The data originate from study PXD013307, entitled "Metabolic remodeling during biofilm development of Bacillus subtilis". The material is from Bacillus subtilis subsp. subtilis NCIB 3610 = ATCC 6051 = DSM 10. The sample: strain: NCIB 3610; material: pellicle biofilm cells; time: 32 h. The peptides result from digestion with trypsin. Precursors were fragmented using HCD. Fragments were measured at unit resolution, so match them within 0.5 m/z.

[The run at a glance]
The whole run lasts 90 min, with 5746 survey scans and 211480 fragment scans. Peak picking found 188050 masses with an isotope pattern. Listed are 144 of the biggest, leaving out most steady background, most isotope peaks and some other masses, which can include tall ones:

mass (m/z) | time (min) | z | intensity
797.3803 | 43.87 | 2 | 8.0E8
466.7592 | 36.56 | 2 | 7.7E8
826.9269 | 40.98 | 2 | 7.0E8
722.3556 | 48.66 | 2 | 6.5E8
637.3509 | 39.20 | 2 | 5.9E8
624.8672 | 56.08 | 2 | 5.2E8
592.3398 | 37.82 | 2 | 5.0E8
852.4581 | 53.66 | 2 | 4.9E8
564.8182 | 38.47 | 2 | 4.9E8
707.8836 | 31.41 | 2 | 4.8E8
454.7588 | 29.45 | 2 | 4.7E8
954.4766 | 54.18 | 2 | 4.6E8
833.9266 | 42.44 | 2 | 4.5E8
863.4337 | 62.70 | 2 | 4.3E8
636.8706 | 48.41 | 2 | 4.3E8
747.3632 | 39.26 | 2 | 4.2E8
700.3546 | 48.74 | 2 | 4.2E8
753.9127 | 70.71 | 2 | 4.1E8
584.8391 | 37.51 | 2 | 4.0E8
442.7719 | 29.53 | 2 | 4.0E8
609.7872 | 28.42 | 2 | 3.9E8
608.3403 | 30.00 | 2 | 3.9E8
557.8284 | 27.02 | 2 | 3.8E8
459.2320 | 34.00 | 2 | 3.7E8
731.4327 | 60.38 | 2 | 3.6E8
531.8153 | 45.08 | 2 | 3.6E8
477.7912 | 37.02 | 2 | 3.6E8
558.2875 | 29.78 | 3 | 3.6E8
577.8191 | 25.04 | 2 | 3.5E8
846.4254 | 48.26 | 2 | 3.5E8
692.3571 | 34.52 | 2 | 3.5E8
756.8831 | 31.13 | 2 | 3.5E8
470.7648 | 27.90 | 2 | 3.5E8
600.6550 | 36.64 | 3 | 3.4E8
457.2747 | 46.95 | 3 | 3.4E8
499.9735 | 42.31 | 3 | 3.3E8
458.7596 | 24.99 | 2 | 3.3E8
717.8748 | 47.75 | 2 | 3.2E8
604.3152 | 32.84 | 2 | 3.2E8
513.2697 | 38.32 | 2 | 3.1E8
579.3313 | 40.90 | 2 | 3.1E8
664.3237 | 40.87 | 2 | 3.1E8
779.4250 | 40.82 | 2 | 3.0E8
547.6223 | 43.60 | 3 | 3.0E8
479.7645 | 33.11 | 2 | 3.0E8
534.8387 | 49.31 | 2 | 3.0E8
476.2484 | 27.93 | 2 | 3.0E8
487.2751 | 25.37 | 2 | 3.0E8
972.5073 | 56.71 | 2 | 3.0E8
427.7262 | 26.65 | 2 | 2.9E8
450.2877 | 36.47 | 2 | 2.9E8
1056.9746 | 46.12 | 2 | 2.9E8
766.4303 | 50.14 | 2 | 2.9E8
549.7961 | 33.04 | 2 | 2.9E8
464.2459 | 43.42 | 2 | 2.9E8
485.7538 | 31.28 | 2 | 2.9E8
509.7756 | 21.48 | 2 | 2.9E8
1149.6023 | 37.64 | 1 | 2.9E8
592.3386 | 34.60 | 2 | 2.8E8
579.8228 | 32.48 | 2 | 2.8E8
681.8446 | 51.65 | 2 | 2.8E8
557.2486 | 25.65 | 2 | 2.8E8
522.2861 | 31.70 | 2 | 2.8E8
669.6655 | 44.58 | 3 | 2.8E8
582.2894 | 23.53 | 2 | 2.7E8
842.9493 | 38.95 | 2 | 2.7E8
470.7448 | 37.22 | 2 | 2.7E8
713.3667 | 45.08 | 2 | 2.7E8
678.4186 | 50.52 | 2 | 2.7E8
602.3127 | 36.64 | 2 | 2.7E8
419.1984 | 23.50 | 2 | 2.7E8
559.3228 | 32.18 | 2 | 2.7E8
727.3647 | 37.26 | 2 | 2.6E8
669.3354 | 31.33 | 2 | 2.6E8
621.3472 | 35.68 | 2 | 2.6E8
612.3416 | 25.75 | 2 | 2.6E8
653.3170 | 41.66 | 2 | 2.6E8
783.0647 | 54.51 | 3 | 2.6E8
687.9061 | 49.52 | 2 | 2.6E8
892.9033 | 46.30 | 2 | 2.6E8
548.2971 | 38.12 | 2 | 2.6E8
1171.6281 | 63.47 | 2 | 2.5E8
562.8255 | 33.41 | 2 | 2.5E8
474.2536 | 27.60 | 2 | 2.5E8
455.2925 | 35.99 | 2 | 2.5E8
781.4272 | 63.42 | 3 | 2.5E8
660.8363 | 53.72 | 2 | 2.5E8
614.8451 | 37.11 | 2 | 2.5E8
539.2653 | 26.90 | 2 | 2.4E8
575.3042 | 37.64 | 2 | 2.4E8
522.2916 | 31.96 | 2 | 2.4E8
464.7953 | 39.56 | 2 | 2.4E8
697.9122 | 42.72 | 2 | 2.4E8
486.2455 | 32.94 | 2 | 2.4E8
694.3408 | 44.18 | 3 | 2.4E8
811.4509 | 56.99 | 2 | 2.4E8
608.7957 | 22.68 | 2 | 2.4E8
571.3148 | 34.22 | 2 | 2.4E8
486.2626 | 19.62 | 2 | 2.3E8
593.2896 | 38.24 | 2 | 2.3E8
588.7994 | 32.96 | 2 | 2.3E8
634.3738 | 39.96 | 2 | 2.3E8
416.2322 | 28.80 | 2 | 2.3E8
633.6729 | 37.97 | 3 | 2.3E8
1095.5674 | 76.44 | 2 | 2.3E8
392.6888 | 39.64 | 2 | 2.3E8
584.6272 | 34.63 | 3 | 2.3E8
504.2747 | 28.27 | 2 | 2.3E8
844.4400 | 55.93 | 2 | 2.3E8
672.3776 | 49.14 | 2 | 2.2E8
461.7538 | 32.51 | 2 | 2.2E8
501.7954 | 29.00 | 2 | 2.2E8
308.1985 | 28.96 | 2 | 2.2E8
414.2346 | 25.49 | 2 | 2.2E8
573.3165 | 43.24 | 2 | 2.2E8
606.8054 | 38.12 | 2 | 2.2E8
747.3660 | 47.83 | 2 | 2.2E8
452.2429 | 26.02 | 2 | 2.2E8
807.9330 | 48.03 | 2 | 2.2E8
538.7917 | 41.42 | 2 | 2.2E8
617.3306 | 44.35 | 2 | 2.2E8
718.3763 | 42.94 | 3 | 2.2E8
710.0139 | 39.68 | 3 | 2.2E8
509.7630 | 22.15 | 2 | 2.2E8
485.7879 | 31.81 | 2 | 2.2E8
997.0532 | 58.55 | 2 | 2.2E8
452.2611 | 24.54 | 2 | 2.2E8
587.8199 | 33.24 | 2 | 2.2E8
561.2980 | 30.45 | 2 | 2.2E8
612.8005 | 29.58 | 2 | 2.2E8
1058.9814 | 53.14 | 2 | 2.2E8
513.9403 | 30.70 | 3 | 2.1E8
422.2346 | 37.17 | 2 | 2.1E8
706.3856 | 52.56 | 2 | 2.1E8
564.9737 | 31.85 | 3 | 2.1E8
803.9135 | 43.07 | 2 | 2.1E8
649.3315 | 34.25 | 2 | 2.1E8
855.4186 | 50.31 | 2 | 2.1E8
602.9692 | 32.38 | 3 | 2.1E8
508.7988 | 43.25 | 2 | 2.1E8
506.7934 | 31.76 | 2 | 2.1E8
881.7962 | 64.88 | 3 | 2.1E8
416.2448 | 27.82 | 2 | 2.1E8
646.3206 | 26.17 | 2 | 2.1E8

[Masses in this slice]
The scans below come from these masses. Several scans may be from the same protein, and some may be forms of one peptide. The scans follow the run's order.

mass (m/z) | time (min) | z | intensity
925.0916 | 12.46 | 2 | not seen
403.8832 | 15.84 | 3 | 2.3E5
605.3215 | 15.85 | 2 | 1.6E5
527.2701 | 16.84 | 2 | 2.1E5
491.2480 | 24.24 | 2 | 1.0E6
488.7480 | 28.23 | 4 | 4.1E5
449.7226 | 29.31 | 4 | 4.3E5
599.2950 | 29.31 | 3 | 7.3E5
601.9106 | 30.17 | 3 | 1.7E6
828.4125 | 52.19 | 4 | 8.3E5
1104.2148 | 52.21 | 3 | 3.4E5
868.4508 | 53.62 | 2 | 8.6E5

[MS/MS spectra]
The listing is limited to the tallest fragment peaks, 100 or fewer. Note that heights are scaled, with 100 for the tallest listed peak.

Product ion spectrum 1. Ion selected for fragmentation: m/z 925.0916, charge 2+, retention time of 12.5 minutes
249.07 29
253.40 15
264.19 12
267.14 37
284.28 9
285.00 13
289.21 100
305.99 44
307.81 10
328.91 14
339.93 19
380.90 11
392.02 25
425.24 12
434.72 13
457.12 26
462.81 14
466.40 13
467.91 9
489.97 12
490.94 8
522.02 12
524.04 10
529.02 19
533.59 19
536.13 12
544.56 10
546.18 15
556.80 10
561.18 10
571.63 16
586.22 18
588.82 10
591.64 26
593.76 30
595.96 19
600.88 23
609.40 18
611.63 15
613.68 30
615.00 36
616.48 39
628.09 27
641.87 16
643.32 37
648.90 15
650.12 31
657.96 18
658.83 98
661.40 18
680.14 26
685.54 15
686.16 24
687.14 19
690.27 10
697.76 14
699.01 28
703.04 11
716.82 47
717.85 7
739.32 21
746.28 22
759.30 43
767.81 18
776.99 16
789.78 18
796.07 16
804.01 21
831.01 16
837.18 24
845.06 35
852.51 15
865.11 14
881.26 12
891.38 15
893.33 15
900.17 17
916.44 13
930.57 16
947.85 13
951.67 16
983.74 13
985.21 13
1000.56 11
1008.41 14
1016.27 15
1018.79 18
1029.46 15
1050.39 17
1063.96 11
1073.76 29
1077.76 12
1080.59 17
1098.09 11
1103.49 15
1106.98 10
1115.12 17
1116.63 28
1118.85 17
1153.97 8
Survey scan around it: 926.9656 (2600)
Fragment matches: nothing assigned
Top hit: no reliable match

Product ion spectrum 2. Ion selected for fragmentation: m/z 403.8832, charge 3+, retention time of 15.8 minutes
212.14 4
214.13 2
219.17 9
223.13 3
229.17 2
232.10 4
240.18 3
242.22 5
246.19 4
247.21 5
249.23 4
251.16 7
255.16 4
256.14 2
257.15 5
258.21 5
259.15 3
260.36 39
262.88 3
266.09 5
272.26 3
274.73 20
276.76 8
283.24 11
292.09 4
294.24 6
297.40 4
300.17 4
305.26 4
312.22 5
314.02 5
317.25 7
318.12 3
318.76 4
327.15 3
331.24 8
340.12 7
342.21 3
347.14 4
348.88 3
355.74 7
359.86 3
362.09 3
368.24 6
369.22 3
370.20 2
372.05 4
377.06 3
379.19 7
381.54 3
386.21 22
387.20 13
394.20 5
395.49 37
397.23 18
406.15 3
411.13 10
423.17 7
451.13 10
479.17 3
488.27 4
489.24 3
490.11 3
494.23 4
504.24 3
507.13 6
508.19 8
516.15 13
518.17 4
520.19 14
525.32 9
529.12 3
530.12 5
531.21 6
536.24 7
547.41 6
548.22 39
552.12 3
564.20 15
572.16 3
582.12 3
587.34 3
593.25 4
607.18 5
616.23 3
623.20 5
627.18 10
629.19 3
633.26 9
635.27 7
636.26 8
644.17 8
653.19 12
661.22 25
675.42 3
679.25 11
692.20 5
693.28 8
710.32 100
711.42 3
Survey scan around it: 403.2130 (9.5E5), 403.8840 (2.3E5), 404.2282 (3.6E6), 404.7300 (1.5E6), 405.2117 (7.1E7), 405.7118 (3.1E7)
Fragment matches: y2 = 260.36, b3 = 423.17, y4 = 488.27, y5 = 587.34
Top hit: RHEEAVNNIK [fairly high, 90%]
Protein: tRNA 5-hydroxyuridine methyltransferase (trmR, O32036)

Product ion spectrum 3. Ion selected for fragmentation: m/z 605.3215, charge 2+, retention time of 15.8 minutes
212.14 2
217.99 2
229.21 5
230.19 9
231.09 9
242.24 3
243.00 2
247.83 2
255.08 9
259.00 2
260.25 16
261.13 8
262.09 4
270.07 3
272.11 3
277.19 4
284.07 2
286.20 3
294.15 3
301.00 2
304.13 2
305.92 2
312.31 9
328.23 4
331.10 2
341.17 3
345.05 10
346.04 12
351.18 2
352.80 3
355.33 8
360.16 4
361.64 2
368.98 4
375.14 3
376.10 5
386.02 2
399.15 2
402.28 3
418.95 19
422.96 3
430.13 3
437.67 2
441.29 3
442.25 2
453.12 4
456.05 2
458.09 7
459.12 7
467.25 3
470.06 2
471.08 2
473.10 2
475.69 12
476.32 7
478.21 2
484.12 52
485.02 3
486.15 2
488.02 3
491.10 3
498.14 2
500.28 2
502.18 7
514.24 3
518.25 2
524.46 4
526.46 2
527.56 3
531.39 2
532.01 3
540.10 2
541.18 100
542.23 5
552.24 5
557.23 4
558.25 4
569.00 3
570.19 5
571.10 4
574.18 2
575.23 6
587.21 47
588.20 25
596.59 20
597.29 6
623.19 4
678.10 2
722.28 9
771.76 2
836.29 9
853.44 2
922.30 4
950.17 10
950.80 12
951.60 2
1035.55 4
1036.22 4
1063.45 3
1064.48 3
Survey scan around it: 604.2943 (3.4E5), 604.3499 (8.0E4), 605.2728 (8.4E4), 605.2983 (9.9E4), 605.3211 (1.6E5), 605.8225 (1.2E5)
Fragment matches: y2 = 260.25, b5²⁺ = 312.31, b7²⁺ = 418.95, b8²⁺ = 475.69, b4 = 552.24, y5 = 587.21, b5 = 623.19, b6 = 722.28, b7 = 836.29, b8 = 950.17, b9 = 1063.45
Top hit: RHEEAVNNIK [high, 99%]
Protein: tRNA 5-hydroxyuridine methyltransferase (trmR, O32036)

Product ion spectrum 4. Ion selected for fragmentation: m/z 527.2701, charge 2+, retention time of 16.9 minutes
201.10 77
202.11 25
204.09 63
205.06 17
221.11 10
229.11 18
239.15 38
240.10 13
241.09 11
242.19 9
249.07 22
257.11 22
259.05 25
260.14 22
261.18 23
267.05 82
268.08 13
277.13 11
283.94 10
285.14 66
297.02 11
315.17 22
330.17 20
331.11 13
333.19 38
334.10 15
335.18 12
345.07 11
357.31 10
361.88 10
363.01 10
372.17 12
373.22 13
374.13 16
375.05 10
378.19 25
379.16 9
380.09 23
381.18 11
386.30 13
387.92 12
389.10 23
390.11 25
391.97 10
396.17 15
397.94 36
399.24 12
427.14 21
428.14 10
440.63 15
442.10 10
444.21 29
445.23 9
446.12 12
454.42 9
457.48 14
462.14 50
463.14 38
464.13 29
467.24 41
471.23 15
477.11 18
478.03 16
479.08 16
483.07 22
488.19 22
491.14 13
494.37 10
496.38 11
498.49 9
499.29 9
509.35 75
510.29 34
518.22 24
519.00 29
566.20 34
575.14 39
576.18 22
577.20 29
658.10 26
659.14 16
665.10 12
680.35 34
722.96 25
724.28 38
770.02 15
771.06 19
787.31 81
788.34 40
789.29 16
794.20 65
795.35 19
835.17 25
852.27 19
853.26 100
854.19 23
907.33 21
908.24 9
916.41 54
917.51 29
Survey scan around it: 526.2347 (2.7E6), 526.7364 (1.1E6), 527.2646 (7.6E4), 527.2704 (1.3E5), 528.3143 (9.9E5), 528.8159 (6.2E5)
Relative to scan 3, this peptide measures about 156.10 Da lighter. Moved by the same mass: scan 3's b4 to 396.17 (b3 here), b5 to 467.24 (b4 here), b6 to 566.20 (b5 here), b7 to 680.35 (b6 here), b8 to 794.20 (b7 here).
Fragment matches: a2 = 239.15, b2-H2O = 249.07, b2 = 267.05, y3 = 374.13, b3-H2O = 378.19, b3-H2O isotope = 379.16, b3 = 396.17, b4 = 467.24, y4 = 488.19, prec-H2O²⁺ = 518.22, b5 = 566.20, b6 = 680.35, y7 = 787.31, y7 isotope = 788.34, b7 = 794.20, b7 isotope = 795.35, b8 = 907.33, b8 isotope = 908.24, y8 = 916.41, y8 isotope = 917.51
Top hit: HEEAVNNIK [high, 99%]
Protein: tRNA 5-hydroxyuridine methyltransferase (trmR, O32036)

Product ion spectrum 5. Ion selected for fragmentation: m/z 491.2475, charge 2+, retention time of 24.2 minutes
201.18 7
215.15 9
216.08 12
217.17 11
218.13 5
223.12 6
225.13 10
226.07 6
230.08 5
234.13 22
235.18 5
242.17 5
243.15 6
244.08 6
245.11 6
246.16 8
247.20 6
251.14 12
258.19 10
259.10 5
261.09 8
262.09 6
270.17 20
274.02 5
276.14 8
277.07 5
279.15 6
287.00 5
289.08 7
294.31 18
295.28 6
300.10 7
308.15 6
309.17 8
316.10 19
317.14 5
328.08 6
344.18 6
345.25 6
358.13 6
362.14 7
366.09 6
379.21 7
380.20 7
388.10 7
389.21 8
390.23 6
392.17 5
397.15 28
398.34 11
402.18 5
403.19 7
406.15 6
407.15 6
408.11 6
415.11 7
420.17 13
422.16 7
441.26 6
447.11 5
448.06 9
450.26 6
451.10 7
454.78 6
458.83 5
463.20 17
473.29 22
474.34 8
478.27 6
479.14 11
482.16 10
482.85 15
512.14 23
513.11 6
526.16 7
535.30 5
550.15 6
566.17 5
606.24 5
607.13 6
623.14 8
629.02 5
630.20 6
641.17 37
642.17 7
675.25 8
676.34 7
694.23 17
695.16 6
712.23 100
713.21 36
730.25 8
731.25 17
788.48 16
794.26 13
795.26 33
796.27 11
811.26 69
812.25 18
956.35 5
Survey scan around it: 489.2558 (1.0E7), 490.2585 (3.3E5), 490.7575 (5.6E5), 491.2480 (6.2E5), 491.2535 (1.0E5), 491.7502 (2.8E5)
Fragment matches: y2-H2O = 216.08, y2 = 234.13, a3 = 242.17, b3 = 270.17, y3 = 397.15, prec-H2O²⁺ = 482.16, y4 = 512.14, y4 isotope = 513.11, y5-H2O = 623.14, y5 = 641.17, y5 isotope = 642.17, y6-H2O = 694.23, y6 = 712.23, y6 isotope = 713.21, b7-H2O = 730.25, y7-NH3 = 794.26, y7 = 811.26, y7 isotope = 812.25
Top hit: GLVAEDYSK [high, 99%]
Protein: tRNA 5-hydroxyuridine methyltransferase (trmR, O32036)

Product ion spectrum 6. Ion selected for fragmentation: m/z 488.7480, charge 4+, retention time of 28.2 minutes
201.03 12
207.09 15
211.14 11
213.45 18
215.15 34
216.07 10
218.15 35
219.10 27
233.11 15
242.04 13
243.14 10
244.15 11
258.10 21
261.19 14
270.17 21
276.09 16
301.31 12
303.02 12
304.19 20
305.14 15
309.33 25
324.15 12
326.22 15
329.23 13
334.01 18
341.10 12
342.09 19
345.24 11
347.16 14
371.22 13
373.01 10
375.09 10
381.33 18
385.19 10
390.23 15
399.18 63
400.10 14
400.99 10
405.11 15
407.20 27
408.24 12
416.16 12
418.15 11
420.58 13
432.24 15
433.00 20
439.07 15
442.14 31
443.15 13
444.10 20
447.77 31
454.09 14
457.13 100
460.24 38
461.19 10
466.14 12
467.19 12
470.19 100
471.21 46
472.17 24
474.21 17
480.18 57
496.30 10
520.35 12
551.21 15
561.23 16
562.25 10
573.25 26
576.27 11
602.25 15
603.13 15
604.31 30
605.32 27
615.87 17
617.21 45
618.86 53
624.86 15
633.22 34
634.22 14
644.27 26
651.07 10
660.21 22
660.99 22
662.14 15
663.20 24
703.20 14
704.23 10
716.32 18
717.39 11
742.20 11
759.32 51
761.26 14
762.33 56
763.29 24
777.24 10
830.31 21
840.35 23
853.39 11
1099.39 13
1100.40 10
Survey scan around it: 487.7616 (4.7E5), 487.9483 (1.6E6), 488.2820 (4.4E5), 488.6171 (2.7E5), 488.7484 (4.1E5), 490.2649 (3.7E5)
Fragment matches: y2-H2O = 258.10, b2 = 270.17, y2 = 276.09, a3 = 371.22, b3 = 399.18, b3 isotope = 400.10, y3 = 407.20, b4 = 470.19, y4 = 520.35, y5 = 617.21, b10²⁺ = 618.86, y10²⁺ = 624.86, b5 = 633.22, b5 isotope = 634.22, y6 = 716.32, y13²⁺ = 777.24, y7 = 853.39, b9 = 1099.39, b9 isotope = 1100.40
Top hit: RLEAYAEEHHVPIMEK [high, 99%]
Protein: tRNA 5-hydroxyuridine methyltransferase (trmR, O32036)

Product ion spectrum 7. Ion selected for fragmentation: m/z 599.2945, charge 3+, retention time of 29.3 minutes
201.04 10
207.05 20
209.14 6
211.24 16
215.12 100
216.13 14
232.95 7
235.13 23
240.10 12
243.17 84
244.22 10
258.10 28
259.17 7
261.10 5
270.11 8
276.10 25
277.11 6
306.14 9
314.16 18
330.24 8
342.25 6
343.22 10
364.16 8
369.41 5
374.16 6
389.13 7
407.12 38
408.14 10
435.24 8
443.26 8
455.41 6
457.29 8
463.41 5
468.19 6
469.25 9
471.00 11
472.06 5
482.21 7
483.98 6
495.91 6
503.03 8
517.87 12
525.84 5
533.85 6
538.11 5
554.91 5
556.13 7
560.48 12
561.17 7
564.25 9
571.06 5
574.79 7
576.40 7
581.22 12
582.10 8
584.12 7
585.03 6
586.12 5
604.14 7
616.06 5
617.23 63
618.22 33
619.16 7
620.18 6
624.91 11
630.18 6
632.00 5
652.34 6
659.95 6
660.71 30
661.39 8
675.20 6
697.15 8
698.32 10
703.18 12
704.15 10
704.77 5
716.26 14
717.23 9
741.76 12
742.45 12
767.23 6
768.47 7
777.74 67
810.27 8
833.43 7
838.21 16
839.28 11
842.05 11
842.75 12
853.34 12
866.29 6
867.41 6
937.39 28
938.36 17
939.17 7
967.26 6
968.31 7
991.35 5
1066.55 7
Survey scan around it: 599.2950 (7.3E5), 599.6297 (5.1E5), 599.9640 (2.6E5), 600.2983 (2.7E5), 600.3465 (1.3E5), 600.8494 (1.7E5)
Compared with scan 6, this peptide measures about 156.10 Da lighter. Recurring here: scan 6's y2, y3, y5, y6, y7 and y10²⁺. Shifted by that mass: scan 6's b3 to 243.17 (b2 here), b4 to 314.16 (b3 here).
Fragment matches: a2 = 215.12, b2 = 243.17, y2-H2O = 258.10, y2 = 276.10, b3 = 314.16, y3-H2O = 389.13, y3 = 407.12, y3 isotope = 408.14, y9²⁺ = 560.48, b10-H2O²⁺ = 581.22, y5 = 617.23, y5 isotope = 618.22, y10²⁺ = 624.91, y11²⁺ = 660.71, y6-H2O = 698.32, y6 = 716.26, y12²⁺ = 741.76, y13²⁺ = 777.74, y14²⁺ = 842.05, y7 = 853.34
Top hit: LEAYAEEHHVPIMEK [high, 99%]
Protein: tRNA 5-hydroxyuridine methyltransferase (trmR, O32036)

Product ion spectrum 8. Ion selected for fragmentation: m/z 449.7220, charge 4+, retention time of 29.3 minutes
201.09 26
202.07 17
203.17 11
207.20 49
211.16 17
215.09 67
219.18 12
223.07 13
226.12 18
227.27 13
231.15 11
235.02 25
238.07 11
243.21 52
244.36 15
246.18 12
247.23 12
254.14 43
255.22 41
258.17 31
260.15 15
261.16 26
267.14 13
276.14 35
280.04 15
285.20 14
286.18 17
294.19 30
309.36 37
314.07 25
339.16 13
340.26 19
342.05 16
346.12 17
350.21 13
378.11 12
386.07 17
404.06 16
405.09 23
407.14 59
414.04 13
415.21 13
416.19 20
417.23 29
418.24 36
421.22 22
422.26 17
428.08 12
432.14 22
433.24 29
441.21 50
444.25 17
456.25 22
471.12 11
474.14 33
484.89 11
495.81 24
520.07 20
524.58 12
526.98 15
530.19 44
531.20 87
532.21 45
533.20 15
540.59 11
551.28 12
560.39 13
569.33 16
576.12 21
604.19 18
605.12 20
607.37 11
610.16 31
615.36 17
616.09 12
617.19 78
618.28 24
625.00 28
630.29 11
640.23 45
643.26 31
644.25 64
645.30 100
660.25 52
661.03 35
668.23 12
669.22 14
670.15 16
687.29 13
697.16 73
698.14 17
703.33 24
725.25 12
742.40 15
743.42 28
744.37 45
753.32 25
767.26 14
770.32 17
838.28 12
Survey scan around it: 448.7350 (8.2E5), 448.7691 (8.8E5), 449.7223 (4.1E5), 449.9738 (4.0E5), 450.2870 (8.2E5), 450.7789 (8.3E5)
The same neutral mass as scan 7, at another charge and at about the same time. Recurring here: that scan's b2, b3, y2, y3, y5, y9²⁺, y10²⁺ and y11²⁺.
Fragment matches: a2 = 215.09, b2 = 243.21, y2 = 276.14, a3 = 286.18, b3 = 314.07, y3 = 407.14, y8²⁺ = 495.81, y9²⁺ = 560.39, y5 = 617.19, y5 isotope = 618.28, y10²⁺ = 625.00, y11²⁺ = 660.25
Top hit: LEAYAEEHHVPIMEK [high, 99%]
Protein: tRNA 5-hydroxyuridine methyltransferase (trmR, O32036)

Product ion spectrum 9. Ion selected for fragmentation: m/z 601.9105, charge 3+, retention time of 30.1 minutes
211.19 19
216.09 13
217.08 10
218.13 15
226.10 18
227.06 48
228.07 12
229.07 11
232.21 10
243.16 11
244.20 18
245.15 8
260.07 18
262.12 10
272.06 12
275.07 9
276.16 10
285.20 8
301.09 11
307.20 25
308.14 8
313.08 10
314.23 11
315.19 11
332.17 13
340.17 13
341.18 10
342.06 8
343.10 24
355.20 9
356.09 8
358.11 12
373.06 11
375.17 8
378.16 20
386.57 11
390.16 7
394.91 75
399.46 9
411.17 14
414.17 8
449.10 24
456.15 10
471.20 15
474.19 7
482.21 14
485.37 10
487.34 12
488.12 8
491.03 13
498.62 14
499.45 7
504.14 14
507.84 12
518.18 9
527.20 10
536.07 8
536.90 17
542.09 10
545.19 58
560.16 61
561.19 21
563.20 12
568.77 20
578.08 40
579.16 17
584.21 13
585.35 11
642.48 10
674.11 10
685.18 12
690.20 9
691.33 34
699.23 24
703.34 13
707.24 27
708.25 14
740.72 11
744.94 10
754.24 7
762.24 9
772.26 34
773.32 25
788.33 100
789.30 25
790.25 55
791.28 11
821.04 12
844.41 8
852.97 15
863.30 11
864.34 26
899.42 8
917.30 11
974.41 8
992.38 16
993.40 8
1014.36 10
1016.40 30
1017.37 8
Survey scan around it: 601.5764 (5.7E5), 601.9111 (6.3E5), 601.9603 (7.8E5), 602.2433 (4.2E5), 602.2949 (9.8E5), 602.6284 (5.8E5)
Fragment matches: nothing assigned
Top hit: no confident match

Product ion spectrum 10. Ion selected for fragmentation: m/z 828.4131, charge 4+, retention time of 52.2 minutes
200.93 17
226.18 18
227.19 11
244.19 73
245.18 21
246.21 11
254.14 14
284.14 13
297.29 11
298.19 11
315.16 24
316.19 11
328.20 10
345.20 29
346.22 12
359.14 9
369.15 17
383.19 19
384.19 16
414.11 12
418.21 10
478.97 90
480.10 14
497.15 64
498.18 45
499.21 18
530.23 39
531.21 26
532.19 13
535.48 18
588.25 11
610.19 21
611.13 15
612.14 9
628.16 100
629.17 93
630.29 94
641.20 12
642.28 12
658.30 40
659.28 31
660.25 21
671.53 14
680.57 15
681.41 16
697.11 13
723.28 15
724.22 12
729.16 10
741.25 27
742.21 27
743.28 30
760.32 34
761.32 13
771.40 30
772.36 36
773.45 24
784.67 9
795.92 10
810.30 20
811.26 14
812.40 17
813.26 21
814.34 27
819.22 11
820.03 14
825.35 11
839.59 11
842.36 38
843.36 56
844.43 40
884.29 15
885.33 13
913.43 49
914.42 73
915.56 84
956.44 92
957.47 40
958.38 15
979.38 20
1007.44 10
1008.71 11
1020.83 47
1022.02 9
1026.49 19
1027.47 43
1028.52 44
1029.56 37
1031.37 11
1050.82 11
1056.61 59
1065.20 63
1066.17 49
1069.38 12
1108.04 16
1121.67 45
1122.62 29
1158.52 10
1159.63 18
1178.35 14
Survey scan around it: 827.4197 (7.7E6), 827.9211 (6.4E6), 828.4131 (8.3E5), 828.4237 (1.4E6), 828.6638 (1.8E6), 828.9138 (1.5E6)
Fragment matches: y4 = 418.21, y10²⁺ = 478.97, y6 = 588.25, y8 = 760.32, y8 isotope = 761.32, b6 = 772.36, y10 = 956.44, y10 isotope = 957.47, y27³⁺ = 1028.52, b17²⁺ = 1065.20, b18²⁺ = 1121.67, b19²⁺ = 1178.35
Top hit: IDEYNHWLMNHPDYQTAIIPVGDGLAISK [high, 99%]
Protein: tRNA 5-hydroxyuridine methyltransferase (trmR, O32036)

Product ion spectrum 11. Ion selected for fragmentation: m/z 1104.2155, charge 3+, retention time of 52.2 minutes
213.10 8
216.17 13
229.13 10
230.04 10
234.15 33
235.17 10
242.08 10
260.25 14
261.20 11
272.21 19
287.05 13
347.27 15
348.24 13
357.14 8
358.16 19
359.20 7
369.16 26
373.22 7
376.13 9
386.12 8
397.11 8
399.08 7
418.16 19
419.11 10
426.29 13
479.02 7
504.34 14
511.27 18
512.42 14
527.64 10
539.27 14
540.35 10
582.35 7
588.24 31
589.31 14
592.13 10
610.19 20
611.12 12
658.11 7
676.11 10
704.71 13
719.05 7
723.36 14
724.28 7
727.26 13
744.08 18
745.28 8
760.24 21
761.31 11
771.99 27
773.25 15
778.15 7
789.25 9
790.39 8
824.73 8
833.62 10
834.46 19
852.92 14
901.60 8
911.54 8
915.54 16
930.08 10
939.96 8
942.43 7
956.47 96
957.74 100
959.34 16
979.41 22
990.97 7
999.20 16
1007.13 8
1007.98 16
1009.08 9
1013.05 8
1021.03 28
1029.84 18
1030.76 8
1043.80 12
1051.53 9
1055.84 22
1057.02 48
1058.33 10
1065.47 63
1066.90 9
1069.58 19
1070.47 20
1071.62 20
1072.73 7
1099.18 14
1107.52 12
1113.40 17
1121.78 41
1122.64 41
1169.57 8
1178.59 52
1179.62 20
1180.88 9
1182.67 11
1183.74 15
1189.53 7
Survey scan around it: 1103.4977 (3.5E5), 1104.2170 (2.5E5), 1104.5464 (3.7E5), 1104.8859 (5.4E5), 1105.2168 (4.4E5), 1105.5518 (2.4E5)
The same neutral mass as scan 10, at another charge and at about the same time. Shared peaks include that scan's b18²⁺, y4, y6, y8 and y10.
Fragment matches: b2 = 229.13, y2 = 234.15, y3 = 347.27, b3 = 358.16, b3 isotope = 359.20, y4 = 418.16, y6 = 588.24, y6 isotope = 589.31, b11²⁺ = 727.26, y8 = 760.24, y8 isotope = 761.31, y10 = 956.47, y11-H2O = 1051.53, y11 = 1069.58, b18²⁺ = 1121.78, y12 = 1182.67
Top hit: IDEYNHWLMNHPDYQTAIIPVGDGLAISK [high, 99%]
Protein: tRNA 5-hydroxyuridine methyltransferase (trmR, O32036)

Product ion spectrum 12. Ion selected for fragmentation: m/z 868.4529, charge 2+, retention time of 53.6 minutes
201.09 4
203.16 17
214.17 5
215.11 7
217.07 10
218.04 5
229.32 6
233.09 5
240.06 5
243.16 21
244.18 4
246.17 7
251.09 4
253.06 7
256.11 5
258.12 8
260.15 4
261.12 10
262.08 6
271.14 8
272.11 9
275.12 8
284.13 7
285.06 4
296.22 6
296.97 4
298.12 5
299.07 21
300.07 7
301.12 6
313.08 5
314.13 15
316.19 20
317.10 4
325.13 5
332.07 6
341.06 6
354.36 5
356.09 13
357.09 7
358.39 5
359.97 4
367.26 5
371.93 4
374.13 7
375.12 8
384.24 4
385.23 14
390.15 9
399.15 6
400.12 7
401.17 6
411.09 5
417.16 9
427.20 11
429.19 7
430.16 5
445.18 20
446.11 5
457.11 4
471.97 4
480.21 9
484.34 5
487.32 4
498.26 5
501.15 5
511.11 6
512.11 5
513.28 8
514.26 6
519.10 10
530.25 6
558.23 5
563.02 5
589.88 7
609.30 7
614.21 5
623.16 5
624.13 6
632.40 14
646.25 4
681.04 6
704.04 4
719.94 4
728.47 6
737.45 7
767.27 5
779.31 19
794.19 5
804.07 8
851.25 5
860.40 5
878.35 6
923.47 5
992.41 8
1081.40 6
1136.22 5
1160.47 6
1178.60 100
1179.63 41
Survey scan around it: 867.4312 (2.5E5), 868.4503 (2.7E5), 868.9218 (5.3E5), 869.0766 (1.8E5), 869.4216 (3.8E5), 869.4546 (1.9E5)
Fragment matches: b2 = 203.16, b3-H2O = 298.12, b3 = 316.19, y3 = 417.16, b4-H2O = 427.20, b4 = 445.18, b4 isotope = 446.11, a5 = 530.25, b5 = 558.23, y7 = 923.47, y10 = 1178.60, y10 isotope = 1179.63
Top hit: MALELPSAEIYTIER [high, 99%]
Protein: tRNA 5-hydroxyuridine methyltransferase (trmR, O32036)

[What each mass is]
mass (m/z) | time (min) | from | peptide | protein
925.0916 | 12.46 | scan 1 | unknown | -
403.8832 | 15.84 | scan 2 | RHEEAVNNIK | trmR
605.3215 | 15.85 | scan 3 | RHEEAVNNIK | trmR
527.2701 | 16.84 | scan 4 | HEEAVNNIK | trmR
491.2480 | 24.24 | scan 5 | GLVAEDYSK | trmR
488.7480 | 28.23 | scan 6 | RLEAYAEEHHVPIMEK | trmR
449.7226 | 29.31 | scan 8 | LEAYAEEHHVPIMEK | trmR
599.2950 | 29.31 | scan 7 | LEAYAEEHHVPIMEK | trmR
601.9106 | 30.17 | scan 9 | unknown | -
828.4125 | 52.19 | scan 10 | IDEYNHWLMNHPDYQTAIIPVGDGLAISK | trmR
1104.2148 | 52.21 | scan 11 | IDEYNHWLMNHPDYQTAIIPVGDGLAISK | trmR
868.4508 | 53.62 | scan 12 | MALELPSAEIYTIER | trmR

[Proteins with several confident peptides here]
- Scans 2, 3, 4, 5, 6, 7, 8, 10, 11 and 12: 7 peptides of tRNA 5-hydroxyuridine methyltransferase (trmR, O32036). These scans cover residues 25-40, 72-86, 90-99, 165-173 and 186-214 of its 217 residues.